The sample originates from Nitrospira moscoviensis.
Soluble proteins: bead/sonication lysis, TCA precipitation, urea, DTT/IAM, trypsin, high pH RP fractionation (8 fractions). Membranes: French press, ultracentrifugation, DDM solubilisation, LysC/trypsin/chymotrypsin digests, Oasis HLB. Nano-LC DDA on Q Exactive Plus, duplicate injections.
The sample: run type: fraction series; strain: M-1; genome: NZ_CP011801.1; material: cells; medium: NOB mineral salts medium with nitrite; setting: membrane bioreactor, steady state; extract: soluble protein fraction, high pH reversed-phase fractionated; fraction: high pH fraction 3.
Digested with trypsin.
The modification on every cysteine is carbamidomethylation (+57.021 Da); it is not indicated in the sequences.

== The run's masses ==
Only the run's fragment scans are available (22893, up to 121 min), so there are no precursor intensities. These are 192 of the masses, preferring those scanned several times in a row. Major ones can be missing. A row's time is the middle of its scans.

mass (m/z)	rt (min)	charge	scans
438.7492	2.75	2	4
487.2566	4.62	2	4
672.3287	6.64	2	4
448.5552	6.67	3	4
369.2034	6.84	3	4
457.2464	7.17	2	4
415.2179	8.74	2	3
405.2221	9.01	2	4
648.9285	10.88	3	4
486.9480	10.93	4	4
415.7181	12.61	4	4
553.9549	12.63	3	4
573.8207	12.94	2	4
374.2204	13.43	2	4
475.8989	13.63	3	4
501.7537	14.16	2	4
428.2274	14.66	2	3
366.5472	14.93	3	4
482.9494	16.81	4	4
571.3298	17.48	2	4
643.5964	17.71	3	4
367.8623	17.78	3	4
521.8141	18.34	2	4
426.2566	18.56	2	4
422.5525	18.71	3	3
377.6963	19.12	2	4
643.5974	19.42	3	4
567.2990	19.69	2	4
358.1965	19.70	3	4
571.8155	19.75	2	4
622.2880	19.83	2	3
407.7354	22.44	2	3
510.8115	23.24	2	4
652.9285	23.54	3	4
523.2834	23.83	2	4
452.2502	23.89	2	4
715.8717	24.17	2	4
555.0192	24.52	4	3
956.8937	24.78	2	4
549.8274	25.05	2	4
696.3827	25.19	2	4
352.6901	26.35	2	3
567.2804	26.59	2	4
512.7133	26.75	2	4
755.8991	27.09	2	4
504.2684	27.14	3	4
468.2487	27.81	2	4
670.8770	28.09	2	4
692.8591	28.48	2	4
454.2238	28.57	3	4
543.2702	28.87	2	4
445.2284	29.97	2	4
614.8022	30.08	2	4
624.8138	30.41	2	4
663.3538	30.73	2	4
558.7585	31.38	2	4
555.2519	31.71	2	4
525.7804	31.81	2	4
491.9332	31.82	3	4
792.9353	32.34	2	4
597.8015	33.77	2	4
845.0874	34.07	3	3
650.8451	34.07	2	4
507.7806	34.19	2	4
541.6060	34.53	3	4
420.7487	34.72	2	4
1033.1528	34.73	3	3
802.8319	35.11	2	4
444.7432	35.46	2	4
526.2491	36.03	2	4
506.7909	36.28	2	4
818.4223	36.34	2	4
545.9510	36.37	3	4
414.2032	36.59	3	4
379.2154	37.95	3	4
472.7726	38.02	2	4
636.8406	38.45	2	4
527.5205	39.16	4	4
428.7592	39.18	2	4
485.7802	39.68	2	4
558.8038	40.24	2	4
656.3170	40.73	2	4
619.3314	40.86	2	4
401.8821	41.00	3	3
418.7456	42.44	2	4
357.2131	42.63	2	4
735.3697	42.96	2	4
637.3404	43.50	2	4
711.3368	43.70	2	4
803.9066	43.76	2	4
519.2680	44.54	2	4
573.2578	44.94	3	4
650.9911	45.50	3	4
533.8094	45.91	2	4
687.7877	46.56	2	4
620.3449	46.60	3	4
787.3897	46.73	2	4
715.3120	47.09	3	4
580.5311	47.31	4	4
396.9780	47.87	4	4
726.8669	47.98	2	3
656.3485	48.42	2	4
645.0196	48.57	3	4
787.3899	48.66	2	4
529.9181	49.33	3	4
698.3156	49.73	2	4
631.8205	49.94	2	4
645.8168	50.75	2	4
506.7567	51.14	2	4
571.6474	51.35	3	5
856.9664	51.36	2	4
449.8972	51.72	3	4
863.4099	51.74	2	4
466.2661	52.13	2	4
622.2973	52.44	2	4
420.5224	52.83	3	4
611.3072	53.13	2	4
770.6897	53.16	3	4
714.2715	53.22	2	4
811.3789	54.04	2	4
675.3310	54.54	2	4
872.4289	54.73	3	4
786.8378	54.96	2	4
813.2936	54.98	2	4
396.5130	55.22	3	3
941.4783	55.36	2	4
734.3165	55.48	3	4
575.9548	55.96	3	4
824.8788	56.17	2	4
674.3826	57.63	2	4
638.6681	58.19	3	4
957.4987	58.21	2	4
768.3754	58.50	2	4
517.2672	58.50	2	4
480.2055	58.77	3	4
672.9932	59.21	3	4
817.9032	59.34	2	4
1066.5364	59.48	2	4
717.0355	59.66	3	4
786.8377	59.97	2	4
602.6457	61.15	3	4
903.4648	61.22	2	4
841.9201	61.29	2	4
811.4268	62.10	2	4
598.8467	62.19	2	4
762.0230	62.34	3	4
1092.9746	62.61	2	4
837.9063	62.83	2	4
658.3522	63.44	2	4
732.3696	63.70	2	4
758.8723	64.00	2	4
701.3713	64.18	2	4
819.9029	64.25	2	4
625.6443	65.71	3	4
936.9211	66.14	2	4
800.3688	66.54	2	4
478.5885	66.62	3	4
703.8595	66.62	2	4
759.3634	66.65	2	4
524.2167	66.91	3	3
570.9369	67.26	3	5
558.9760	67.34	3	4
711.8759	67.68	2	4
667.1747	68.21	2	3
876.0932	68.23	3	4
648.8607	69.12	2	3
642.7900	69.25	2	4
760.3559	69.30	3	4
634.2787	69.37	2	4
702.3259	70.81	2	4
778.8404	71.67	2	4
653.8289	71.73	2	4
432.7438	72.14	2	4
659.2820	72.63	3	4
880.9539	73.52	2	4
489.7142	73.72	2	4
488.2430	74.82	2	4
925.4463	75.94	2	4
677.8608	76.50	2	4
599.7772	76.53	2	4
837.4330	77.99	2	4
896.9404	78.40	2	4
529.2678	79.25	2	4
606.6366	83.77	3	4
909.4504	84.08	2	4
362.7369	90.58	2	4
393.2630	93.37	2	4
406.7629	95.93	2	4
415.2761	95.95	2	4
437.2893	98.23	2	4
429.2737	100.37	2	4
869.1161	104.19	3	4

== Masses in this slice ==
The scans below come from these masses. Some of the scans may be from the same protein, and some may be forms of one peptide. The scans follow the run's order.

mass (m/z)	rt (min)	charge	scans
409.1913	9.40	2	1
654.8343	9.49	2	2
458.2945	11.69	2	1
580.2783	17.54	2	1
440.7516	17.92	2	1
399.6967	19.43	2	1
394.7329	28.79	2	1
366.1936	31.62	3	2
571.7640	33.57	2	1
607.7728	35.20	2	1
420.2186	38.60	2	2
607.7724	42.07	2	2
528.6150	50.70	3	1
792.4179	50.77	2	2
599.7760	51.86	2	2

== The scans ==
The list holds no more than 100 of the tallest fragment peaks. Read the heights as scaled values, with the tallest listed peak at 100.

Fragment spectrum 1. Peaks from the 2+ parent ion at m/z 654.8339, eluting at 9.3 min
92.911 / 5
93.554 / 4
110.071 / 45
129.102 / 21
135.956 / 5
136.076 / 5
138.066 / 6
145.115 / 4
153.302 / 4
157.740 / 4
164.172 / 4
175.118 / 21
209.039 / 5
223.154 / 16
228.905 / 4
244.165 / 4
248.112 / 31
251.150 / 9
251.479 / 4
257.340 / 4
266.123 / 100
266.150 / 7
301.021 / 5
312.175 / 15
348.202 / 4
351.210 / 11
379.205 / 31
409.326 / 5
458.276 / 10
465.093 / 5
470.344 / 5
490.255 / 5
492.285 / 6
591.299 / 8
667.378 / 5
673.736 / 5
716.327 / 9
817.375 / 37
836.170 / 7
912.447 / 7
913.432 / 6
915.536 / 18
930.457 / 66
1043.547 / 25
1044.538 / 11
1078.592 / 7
Assigned peaks: 175.118 y1 +R | 312.175 y2 +H | 716.327 y6 | 817.375 y7 +T | 930.457 y8 +I | 1043.547 y9 +I | 266.123 b3 +GAH | 379.205 b4 +I | 492.285 b5 +I | 912.447 y8-H2O | 913.432 y8-NH3 | 248.112 b3-H2O | 351.210 a4 | 223.154 int(HI-CO) | 251.150 int(HI) | 110.071 immonium H
Call: GAHIITSSTEHR
Reliability: near certain
Also possible: nothing close
Protein: Cysteine desulfurase IscS (iscS, A0A0K2GIC1)

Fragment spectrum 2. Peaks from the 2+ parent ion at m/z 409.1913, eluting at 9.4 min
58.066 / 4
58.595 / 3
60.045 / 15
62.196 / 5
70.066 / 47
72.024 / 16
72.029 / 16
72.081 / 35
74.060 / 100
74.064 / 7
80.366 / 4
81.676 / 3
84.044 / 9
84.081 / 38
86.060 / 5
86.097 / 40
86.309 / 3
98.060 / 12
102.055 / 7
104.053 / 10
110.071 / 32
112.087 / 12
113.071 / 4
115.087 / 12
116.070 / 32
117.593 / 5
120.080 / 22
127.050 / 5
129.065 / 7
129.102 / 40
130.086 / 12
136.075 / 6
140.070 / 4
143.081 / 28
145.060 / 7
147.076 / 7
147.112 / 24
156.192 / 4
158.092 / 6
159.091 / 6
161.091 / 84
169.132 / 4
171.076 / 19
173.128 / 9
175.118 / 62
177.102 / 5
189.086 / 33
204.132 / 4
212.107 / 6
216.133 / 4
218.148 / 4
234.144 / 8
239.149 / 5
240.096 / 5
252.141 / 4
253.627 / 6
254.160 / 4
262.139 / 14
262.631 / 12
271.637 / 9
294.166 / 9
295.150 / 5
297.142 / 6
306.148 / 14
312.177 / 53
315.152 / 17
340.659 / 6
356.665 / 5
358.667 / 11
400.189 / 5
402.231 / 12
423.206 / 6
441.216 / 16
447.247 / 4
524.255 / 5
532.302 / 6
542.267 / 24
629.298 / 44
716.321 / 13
Compared with scan 1, this peptide measures about 491.29 Da lighter. Recurring here: that scan's y1, y2 and y6.
Assigned peaks: 175.118 y1 +R | 312.177 y2 +H | 441.216 y3 +E | 542.267 y4 +T | 271.637 y4 2+ | 629.298 y5 +S | 315.152 y5 2+ | 716.321 y6 +S | 358.667 y6 2+ | 189.086 b2 +TS | 158.092 y1-NH3 | 294.166 y2-H2O | 295.150 y2-NH3 | 423.206 y3-H2O | 524.255 y4-H2O | 262.631 y4-H2O 2+ | 306.148 y5-H2O 2+ | 171.076 b2-H2O | 74.060 a1 | 161.091 a2 | 400.189 parent-H2O 2+ | 60.045 immonium S | 84.044 immonium E-H2O | 102.055 immonium E | 110.071 immonium H | 112.087 immonium R-NH3
Call: TSSTEHR
Reliability: near certain
Also possible: nothing close
Protein: Cysteine desulfurase IscS (iscS, A0A0K2GIC1)

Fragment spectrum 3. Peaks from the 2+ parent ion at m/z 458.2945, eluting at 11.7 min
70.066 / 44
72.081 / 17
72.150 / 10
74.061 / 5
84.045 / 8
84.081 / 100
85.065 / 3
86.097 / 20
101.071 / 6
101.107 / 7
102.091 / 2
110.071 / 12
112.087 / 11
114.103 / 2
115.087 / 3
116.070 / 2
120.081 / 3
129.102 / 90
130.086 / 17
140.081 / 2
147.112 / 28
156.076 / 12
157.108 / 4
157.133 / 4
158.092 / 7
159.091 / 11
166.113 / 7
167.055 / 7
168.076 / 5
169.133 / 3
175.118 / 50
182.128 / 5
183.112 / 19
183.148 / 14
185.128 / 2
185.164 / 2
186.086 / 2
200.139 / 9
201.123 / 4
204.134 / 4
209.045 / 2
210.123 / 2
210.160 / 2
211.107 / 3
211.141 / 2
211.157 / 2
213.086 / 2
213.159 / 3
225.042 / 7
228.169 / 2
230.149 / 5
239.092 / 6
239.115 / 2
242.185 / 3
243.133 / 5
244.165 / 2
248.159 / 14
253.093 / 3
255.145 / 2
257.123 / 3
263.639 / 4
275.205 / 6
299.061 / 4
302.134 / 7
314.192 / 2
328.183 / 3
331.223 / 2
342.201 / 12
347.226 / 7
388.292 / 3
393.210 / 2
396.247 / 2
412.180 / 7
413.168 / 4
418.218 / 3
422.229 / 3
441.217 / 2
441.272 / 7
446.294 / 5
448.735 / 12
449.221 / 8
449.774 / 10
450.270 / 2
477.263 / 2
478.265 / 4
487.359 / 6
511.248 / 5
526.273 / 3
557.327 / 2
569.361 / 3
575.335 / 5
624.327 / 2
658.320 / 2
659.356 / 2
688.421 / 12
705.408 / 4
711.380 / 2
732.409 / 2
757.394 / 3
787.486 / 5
Assigned peaks: 147.112 y1 +K | 248.159 y2 +T | 347.226 y3 +V | 446.294 y4 +V | 575.335 y5 +E | 688.421 y6 +I | 787.486 y7 +V | 228.169 b2 +KV | 569.361 b5 +IEV | 129.102 y1-H2O | 130.086 y1-NH3 | 230.149 y2-H2O | 557.327 y5-H2O | 210.160 b2-H2O | 211.141 b2-NH3 | 101.107 a1 | 72.081 immonium V | 74.061 immonium T | 84.045 immonium E-H2O | 84.081 immonium K-NH3 | 86.097 immonium L/I
Call: KVIEVVTK
Reliability: near certain
Also possible: nothing close
Protein: Cysteine desulfurase IscS (iscS, A0A0K2GIC1)

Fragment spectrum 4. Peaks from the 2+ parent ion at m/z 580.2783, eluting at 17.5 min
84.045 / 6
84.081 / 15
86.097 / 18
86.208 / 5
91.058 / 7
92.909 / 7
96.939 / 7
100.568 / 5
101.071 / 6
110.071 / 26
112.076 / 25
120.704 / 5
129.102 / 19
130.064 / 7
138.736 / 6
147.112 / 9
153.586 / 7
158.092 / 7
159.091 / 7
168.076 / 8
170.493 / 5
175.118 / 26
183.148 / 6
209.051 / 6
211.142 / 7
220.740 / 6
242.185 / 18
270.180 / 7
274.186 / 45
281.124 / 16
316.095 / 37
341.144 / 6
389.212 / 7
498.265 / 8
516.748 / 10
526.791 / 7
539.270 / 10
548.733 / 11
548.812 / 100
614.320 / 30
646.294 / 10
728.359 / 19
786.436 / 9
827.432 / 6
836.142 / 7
Assigned peaks: 175.118 y1 +R | 274.186 y2 +V | 389.212 y3 +D | 614.320 y5 +PQ | 728.359 y6 +N | 827.432 y7 +V | 168.076 b2-H2O | 316.095 b3-NH3 | 101.071 a1 | 158.092 a2 | 341.144 int(PQD) | 84.045 immonium Q-NH3
Call: QGM[Oxidation]VNPQDVR
Reliability: near certain
Also possible: nothing close
Protein: Cysteine desulfurase IscS (iscS, A0A0K2GIC1)

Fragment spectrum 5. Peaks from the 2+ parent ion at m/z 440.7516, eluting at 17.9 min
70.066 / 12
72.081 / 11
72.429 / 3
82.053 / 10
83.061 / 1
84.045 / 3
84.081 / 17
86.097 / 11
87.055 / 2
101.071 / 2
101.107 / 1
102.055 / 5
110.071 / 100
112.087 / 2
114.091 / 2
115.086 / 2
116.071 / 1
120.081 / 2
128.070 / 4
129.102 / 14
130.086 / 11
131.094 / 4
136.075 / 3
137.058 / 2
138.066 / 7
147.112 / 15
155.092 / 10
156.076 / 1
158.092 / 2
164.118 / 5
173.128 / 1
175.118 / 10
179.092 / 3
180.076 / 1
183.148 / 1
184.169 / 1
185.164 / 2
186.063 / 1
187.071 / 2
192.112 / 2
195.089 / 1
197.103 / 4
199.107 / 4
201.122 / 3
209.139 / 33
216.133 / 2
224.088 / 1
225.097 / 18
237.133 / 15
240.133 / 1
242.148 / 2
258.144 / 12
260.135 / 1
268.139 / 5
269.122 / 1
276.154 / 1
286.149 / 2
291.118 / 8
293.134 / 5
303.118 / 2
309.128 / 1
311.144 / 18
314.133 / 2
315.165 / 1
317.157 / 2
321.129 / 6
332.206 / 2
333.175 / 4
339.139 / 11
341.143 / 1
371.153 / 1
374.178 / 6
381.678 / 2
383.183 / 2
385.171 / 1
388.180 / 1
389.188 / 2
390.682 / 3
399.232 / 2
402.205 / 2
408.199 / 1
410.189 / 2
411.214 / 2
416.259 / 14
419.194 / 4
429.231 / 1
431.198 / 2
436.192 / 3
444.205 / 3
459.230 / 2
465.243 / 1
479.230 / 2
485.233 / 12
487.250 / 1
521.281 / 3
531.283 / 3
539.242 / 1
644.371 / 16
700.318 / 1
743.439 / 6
Assigned peaks: 175.118 y1 +R | 416.259 y3 +LQ | 531.283 y4 +D | 644.371 y5 +I | 743.439 y6 +V | 237.133 b2 +HV | 465.243 b4 +ID | 158.092 y1-NH3 | 286.149 y2-NH3 | 399.232 y3-NH3 | 332.206 b3-H2O | 209.139 a2 | 242.148 int(LQ) | 72.081 immonium V | 84.045 immonium Q-NH3 | 86.097 immonium L/I | 101.071 immonium Q | 110.071 immonium H | 112.087 immonium R-NH3
Call: HVIDLQR
Reliability: near certain
Also possible: nothing close
Protein: LysM domain-containing protein (NITMOv2_3366, A0A0K2GFM2)

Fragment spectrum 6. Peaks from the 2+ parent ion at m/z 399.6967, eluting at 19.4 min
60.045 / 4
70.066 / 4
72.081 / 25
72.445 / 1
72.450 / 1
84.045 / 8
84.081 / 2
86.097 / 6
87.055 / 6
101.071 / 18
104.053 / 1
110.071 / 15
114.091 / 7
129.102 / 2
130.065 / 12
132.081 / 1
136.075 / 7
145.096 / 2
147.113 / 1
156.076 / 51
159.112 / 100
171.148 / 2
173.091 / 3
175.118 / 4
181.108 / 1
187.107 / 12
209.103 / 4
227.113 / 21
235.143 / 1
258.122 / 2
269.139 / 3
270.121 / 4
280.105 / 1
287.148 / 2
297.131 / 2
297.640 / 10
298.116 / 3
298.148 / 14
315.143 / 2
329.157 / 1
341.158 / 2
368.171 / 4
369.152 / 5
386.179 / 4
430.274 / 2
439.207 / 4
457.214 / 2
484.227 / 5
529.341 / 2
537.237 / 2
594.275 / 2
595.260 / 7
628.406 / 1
Assigned peaks: 156.076 y1 +H | 227.113 y2 +A | 298.148 y3 +A | 484.227 y4 +W | 187.107 b2 +SV | 209.103 y2-H2O | 595.260 y5-NH3 | 60.045 a1 | 159.112 a2 | 258.122 int(WA) | 287.148 int(QW-CO) | 315.143 int(QW) | 329.157 int(WAA) | 386.179 int(QWA) | 457.214 int(QWAA) | 72.081 immonium V | 84.045 immonium Q-NH3 | 101.071 immonium Q | 110.071 immonium H
Call: SVQWAAH
Reliability: near certain
Also possible: nothing close
Protein: Cysteine desulfurase IscS (iscS, A0A0K2GIC1)

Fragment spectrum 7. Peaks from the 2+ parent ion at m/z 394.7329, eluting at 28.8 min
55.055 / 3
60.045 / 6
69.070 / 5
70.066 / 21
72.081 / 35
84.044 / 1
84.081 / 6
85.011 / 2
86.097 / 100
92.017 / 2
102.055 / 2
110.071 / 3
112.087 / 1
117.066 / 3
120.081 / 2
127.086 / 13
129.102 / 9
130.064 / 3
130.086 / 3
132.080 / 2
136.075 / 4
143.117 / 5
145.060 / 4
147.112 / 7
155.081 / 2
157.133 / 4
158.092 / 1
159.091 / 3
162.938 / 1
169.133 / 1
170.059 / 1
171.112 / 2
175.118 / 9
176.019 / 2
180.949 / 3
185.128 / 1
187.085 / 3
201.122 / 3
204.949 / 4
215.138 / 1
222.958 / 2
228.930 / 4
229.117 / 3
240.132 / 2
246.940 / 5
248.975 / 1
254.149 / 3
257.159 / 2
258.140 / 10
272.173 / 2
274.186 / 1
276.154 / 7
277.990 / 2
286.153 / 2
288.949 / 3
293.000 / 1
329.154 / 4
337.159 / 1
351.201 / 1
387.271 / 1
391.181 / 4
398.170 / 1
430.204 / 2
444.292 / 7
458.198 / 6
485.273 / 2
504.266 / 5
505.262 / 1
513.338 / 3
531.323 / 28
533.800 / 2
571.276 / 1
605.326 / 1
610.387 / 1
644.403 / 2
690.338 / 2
Assigned peaks: 175.118 y1 +R | 274.186 y2 +V | 387.271 y3 +L | 444.292 y4 +G | 531.323 y5 +S | 644.403 y6 +I | 145.060 b2 +SG | 258.140 b3 +I | 158.092 y1-NH3 | 257.159 y2-NH3 | 240.132 b3-H2O | 60.045 a1 | 117.066 a2 | 143.117 int(GI-CO) | 171.112 int(GI) | 201.122 int(IS) | 72.081 immonium V | 86.097 immonium L/I | 112.087 immonium R-NH3
Call: SGISGLVR
Reliability: near certain
Also possible: nothing close
Protein: Ribonuclease PH (rph, A0A0K2GCU8)

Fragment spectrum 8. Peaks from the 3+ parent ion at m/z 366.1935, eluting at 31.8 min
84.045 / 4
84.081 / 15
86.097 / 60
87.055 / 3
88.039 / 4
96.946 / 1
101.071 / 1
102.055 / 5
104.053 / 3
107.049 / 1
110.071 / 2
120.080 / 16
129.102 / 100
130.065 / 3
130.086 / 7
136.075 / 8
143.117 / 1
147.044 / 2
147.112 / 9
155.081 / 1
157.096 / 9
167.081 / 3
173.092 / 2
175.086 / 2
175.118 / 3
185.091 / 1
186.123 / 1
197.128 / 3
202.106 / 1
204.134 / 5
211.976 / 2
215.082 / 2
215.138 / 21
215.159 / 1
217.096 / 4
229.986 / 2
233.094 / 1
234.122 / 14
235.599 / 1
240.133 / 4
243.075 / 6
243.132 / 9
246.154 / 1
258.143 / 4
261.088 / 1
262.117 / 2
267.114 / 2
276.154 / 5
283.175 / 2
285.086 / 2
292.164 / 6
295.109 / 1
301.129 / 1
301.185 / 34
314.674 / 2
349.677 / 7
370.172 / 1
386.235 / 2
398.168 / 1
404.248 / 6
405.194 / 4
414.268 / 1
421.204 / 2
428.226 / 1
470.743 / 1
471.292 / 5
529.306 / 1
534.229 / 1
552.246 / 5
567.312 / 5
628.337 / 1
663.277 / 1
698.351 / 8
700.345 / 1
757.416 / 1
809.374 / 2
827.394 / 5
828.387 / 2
Assigned peaks: 147.112 y1 +K | 276.154 y2 +E | 404.248 y3 +K | 567.312 y4 +Y | 698.351 y5 +M | 349.677 y5 2+ | 827.394 y6 +E | 470.743 y7 2+ +L | 157.096 b2 +GV | 130.086 y1-NH3 | 258.143 y2-H2O | 386.235 y3-H2O | 405.194 y6-H2O 2+ | 129.102 a2 | 215.138 int(LE-CO) | 233.094 int(EM-CO) | 243.132 int(LE) | 261.088 int(EM) | 267.114 int(MY-CO) | 292.164 int(YK) | 295.109 int(MY) | 421.204 int(YKE) | 552.246 int(EMYK) | 84.045 immonium E-H2O | 84.081 immonium K-NH3 | 86.097 immonium L/I | 102.055 immonium E | 104.053 immonium M | 136.075 immonium Y
Call: GVLEMYKEK
Reliability: near certain
Also possible: nothing close
Protein: Cysteine desulfurase IscS (iscS, A0A0K2GIC1)

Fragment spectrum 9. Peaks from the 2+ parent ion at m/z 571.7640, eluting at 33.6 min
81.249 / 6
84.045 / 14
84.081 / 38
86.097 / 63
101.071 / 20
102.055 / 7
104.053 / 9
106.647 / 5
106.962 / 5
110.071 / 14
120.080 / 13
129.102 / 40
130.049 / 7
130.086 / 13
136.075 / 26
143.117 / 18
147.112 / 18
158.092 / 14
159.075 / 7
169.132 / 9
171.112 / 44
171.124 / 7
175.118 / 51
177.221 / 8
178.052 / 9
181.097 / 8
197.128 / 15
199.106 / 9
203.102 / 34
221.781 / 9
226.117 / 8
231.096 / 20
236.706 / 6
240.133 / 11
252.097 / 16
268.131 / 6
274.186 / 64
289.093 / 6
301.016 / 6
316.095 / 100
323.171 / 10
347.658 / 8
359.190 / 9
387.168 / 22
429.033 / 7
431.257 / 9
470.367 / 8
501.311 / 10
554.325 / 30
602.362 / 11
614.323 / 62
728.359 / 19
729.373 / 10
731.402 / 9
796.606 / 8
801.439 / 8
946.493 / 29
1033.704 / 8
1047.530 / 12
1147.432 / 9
Relative to scan 4, the neutral mass is about 17.03 Da lighter. Shared peaks include scan 4's y1, y2, y5 and y6.
Assigned peaks: 175.118 y1 +R | 274.186 y2 +V | 614.323 y5 +PQD | 728.359 y6 +N | 316.095 b3 +[Gln->pyro-Glu]-QGM[Oxidation] | 158.092 y1-NH3 | 252.097 b3-CH4SO | 84.045 a1 | 101.071 immonium Q | 104.053 immonium M
Call: [Gln->pyro-Glu]-QGM[Oxidation]VNPQDVR
Reliability: near certain
Also possible: nothing close
Protein: Cysteine desulfurase IscS (iscS, A0A0K2GIC1)

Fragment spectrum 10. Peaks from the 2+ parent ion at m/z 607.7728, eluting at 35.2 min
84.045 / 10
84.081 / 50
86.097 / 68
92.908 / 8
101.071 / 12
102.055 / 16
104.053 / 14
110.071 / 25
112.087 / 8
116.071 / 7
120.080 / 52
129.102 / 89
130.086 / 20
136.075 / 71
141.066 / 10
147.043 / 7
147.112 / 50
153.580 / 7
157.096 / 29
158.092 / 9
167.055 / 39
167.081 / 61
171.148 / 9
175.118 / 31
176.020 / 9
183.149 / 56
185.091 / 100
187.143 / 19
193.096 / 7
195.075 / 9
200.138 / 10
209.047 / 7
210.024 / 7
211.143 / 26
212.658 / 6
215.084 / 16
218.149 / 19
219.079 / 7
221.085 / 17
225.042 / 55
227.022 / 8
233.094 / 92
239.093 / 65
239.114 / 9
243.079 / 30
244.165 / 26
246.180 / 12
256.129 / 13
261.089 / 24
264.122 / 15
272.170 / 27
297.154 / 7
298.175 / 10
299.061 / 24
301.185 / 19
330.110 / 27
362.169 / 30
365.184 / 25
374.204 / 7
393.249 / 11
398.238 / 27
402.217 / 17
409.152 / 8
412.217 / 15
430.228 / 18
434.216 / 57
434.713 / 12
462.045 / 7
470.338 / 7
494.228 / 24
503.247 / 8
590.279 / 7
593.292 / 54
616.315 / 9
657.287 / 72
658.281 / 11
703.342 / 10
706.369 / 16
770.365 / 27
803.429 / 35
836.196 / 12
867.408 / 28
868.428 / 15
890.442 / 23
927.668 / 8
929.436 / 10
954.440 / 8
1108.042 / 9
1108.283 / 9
Assigned peaks: 147.112 y1 +K | 218.149 y2 +A | 365.184 y3 +M[Oxidation] | 494.228 y4 +E | 657.287 y5 +Y | 770.365 y6 +L | 434.216 y7 2+ +P | 261.089 b2 +EM | 129.102 y1-H2O | 130.086 y1-NH3 | 200.138 y2-H2O | 301.185 y3-CH4SO | 430.228 y4-CH4SO | 593.292 y5-CH4SO | 706.369 y6-CH4SO | 803.429 y7-CH4SO | 402.217 y7-CH4SO 2+ | 243.079 b2-H2O | 330.110 b3-H2O | 102.055 a1 | 233.094 a2 | 298.175 int(SPL) | 374.204 int(PLY) | 503.247 int(PLYE) | 84.045 immonium E-H2O | 84.081 immonium K-NH3 | 86.097 immonium L/I | 104.053 immonium M | 136.075 immonium Y
Call: EMSPLYEM[Oxidation]AK
Reliability: near certain
Also possible: nothing close
Protein: Cysteine desulfurase IscS (iscS, A0A0K2GIC1)

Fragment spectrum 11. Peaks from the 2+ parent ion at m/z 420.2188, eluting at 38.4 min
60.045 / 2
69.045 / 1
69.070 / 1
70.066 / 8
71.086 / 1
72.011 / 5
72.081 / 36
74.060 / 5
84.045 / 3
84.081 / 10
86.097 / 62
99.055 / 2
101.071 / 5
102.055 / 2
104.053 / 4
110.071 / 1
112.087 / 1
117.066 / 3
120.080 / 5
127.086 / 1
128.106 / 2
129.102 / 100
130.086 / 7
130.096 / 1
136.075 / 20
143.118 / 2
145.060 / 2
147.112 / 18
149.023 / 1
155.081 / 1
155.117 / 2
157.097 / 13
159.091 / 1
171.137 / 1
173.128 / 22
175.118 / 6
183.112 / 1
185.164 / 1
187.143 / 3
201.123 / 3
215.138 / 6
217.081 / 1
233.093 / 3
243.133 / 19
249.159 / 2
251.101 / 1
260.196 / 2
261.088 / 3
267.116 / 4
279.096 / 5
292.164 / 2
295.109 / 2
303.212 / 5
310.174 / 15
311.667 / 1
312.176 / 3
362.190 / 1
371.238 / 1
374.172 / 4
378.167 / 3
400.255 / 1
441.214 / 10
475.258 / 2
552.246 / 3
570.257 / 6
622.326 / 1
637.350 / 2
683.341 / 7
Compared with scan 8, this peptide measures about 257.14 Da lighter. Shared peaks include scan 8's b2 and y1. Shifted by that mass: scan 8's y4 to 310.174 (y2 here), y5 to 441.214 (y3 here), y6 to 570.257 (y4 here).
Assigned peaks: 147.112 y1 +K | 310.174 y2 +Y | 441.214 y3 +M | 570.257 y4 +E | 683.341 y5 +L | 157.097 b2 +GV | 130.086 y1-NH3 | 292.164 y2-H2O | 552.246 y4-H2O | 129.102 a2 | 215.138 int(LE-CO) | 233.093 int(EM-CO) | 243.133 int(LE) | 261.088 int(EM) | 267.116 int(MY-CO) | 295.109 int(MY) | 374.172 int(LEM) | 72.081 immonium V | 84.045 immonium E-H2O | 84.081 immonium K-NH3 | 86.097 immonium L/I | 102.055 immonium E | 104.053 immonium M | 136.075 immonium Y
Call: GVLEMYK
Reliability: near certain
Also possible: nothing close
Protein: Cysteine desulfurase IscS (iscS, A0A0K2GIC1)

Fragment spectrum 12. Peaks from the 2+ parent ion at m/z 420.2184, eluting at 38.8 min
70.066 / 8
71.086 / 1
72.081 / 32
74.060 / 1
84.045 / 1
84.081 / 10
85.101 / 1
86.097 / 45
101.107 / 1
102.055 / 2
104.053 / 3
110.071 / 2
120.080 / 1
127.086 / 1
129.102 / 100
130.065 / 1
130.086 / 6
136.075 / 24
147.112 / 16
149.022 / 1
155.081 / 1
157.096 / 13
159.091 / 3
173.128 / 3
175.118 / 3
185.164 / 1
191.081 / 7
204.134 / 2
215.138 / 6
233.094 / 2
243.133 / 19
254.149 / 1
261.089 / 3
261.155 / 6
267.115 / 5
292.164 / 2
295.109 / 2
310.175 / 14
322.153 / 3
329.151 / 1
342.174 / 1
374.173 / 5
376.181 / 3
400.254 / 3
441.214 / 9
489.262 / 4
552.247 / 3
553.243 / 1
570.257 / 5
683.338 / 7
The same precursor as scan 11 and at about the same time. Recurring here: scan 11's b2, y1, y2, y3, y4 and y5.
Assigned peaks: 147.112 y1 +K | 310.175 y2 +Y | 441.214 y3 +M | 570.257 y4 +E | 683.338 y5 +L | 342.174 y5 2+ | 157.096 b2 +GV | 130.086 y1-NH3 | 292.164 y2-H2O | 552.247 y4-H2O | 129.102 a2 | 215.138 int(LE-CO) | 233.094 int(EM-CO) | 243.133 int(LE) | 261.089 int(EM) | 267.115 int(MY-CO) | 295.109 int(MY) | 374.173 int(LEM) | 72.081 immonium V | 84.045 immonium E-H2O | 84.081 immonium K-NH3 | 86.097 immonium L/I | 101.107 immonium K | 102.055 immonium E | 104.053 immonium M | 136.075 immonium Y
Call: GVLEMYK
Reliability: near certain
Also possible: nothing close
Protein: Cysteine desulfurase IscS (iscS, A0A0K2GIC1)

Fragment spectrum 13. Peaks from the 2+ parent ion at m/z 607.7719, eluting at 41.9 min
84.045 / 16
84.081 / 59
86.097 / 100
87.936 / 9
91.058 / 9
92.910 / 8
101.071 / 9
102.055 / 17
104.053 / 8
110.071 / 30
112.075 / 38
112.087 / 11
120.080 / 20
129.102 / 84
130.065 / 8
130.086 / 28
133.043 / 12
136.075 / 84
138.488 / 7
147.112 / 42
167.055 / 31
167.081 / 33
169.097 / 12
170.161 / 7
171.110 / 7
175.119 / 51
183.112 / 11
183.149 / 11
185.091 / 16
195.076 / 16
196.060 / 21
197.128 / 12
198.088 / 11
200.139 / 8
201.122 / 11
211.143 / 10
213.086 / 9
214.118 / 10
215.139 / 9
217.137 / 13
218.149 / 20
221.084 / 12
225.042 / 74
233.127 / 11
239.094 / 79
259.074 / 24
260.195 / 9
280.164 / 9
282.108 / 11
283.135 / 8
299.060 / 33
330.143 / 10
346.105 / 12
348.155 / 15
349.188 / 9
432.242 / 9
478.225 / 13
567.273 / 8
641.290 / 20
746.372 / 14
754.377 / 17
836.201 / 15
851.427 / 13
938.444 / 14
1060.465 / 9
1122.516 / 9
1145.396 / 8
Assigned peaks: 147.112 y1 +K | 218.149 y2 +A | 349.188 y3 +M | 478.225 y4 +E | 641.290 y5 +Y | 754.377 y6 +L | 851.427 y7 +P | 938.444 y8 +S | 129.102 y1-H2O | 130.086 y1-NH3 | 200.139 y2-H2O | 201.122 y2-NH3 | 213.086 b2-CH4SO | 259.074 b2-H2O | 346.105 b3-H2O | 102.055 a1 | 84.045 immonium E-H2O | 84.081 immonium K-NH3 | 86.097 immonium L/I | 104.053 immonium M | 136.075 immonium Y
Call: EM[Oxidation]SPLYEMAK
Reliability: near certain
Also possible: nothing close
Protein: Cysteine desulfurase IscS (iscS, A0A0K2GIC1)

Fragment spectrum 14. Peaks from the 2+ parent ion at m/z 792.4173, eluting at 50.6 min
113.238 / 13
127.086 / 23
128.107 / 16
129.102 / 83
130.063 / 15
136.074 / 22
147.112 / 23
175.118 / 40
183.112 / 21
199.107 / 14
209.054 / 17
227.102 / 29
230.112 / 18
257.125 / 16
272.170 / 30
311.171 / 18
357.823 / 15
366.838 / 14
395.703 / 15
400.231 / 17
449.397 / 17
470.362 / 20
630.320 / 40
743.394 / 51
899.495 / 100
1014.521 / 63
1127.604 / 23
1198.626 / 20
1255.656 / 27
Assigned peaks: 175.118 y1 +R | 272.170 y2 +P | 400.231 y3 +Q | 630.320 y5 +TE | 743.394 y6 +I | 899.495 y8 +GV | 1014.521 y9 +D | 1127.604 y10 +L | 1198.626 y11 +A | 1255.656 y12 +G | 183.112 b2-H2O | 311.171 b3-H2O | 230.112 int(TQ) | 257.125 int(QGA)
Call: VTQGALDGVITEQPR
Reliability: near certain
Also possible: nothing close
Protein: dITP/XTP pyrophosphatase (NITMOv2_2362, A0A0K2GDU1)

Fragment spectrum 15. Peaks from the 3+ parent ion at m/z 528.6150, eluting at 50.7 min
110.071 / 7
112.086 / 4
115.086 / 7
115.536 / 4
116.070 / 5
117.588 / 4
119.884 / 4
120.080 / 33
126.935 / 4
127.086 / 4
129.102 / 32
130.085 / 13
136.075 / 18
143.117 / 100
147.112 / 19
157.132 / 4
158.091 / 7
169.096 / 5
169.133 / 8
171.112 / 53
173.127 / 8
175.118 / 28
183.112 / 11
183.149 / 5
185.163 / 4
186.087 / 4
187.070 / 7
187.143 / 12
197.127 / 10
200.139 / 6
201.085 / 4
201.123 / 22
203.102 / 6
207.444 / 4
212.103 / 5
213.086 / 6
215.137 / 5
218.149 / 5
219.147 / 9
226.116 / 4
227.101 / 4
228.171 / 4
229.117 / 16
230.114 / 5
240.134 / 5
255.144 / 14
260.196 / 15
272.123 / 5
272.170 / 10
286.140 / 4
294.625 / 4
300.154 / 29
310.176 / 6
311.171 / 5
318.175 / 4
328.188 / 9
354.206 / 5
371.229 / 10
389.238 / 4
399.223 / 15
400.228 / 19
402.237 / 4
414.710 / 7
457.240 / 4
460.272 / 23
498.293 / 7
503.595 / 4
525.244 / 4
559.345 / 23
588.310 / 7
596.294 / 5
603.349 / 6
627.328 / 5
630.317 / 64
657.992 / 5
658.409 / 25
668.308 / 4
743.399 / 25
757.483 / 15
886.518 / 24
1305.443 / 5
Same neutral mass as scan 14, at another charge and at about the same time. The peaks in common include that scan's y1, y2, y3, y5 and y6.
Assigned peaks: 175.118 y1 +R | 272.170 y2 +P | 400.228 y3 +Q | 630.317 y5 +TE | 743.399 y6 +I | 201.123 b2 +VT | 457.240 b5 +QGA | 158.091 y1-NH3 | 255.144 y2-NH3 | 183.112 b2-H2O | 311.171 b3-H2O | 173.127 a2 | 272.123 int(DGV) | 286.140 int(LDG) | 371.229 int(GVIT) | 112.086 immonium R-NH3
Call: VTQGALDGVITEQPR
Reliability: near certain
Also possible: nothing close
Protein: dITP/XTP pyrophosphatase (NITMOv2_2362, A0A0K2GDU1)
Further peaks fit a co-eluting peptide: AVEVVVAELK [z=2] - 147.112 y1 | 171.112 b2 | 260.196 y2 | 300.154 b3 | 389.238 y3 | 399.223 b4 | 460.272 y4 | 498.293 b5 | 559.345 y5 | 658.409 y6 | 757.483 y7 | 886.518 y8

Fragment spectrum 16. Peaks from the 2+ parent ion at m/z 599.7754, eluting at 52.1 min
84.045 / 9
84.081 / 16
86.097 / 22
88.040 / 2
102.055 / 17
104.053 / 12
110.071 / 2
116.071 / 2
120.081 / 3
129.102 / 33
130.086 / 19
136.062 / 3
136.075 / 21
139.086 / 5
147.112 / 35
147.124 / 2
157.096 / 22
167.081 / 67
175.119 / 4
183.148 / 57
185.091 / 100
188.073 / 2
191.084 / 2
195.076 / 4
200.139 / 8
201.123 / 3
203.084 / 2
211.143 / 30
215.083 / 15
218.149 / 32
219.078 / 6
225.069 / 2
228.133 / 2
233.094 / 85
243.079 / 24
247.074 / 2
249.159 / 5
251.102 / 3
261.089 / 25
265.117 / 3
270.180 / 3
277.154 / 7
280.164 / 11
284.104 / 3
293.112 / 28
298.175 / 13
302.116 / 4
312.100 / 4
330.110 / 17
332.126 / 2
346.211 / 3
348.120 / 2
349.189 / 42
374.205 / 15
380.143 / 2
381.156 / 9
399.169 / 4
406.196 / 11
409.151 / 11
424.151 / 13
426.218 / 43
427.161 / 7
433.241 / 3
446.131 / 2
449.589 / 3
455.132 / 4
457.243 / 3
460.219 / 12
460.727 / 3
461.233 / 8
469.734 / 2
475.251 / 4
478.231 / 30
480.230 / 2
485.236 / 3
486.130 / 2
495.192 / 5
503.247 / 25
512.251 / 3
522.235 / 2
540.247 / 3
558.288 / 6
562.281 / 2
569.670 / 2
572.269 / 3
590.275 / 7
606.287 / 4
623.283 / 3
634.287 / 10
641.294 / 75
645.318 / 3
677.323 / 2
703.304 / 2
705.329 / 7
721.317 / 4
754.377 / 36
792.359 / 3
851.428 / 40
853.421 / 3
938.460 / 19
Compared with scan 13, this peptide measures about 15.99 Da lighter. The peaks in common include scan 13's y1, y2, y3, y4, y5, y6, y7 and y8.
Assigned peaks: 147.112 y1 +K | 218.149 y2 +A | 349.189 y3 +M | 478.231 y4 +E | 641.294 y5 +Y | 754.377 y6 +L | 851.428 y7 +P | 426.218 y7 2+ | 938.460 y8 +S | 469.734 y8 2+ | 261.089 b2 +EM | 348.120 b3 +S | 721.317 b6 +PLY | 129.102 y1-H2O | 130.086 y1-NH3 | 200.139 y2-H2O | 201.123 y2-NH3 | 460.219 y4-H2O | 623.283 y5-H2O | 460.727 y8-H2O 2+ | 243.079 b2-H2O | 330.110 b3-H2O | 427.161 b4-H2O | 540.247 b5-H2O | 703.304 b6-H2O | 102.055 a1 | 233.094 a2 | 157.096 int(SP-CO) | 167.081 int(SP-H2O) | 183.148 int(PL-CO) | 185.091 int(SP) | 191.084 int(MS-CO) | 203.084 int(MA) | 211.143 int(PL) | 219.078 int(MS) | 249.159 int(LY-CO) | 265.117 int(YE-CO) | 277.154 int(LY) | 280.164 int(SPL-H2O) | 293.112 int(YE) | 298.175 int(SPL) | 332.126 int(EMA) | 374.205 int(PLY) | 406.196 int(LYE) | 424.151 int(YEM) | 495.192 int(YEMA) | 503.247 int(PLYE) | 634.287 int(PLYEM) | 84.045 immonium E-H2O | 84.081 immonium K-NH3 | 86.097 immonium L/I | 104.053 immonium M | 136.075 immonium Y
Call: EMSPLYEMAK
Reliability: near certain
Also possible: nothing close
Protein: Cysteine desulfurase IscS (iscS, A0A0K2GIC1)

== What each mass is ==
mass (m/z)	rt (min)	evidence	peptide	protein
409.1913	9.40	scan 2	TSSTEHR	iscS
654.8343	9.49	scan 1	GAHIITSSTEHR	iscS
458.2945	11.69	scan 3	KVIEVVTK	iscS
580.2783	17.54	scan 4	QGM[Oxidation]VNPQDVR	iscS
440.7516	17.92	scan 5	HVIDLQR	LysM domain-containing protein (A0A0K2GFM2)
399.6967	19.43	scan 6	SVQWAAH	iscS
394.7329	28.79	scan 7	SGISGLVR	rph
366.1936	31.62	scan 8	GVLEMYKEK	iscS
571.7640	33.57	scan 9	[Gln->pyro-Glu]-QGM[Oxidation]VNPQDVR	iscS
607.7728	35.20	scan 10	EMSPLYEM[Oxidation]AK	iscS
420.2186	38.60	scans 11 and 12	GVLEMYK	iscS
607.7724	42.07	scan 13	EM[Oxidation]SPLYEMAK	iscS
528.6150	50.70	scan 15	VTQGALDGVITEQPR	dITP/XTP pyrophosphatase (A0A0K2GDU1)
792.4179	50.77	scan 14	VTQGALDGVITEQPR	dITP/XTP pyrophosphatase (A0A0K2GDU1)
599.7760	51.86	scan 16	EMSPLYEMAK	iscS

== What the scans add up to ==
- Scans 1, 2, 3, 4, 6, 8, 9, 10, 11, 12, 13 and 16: 8 peptides of Cysteine desulfurase IscS (iscS, A0A0K2GIC1). These scans cover residues 83-103, 128-137, 373-380, 383-392 and 399-405 of its 405 residues.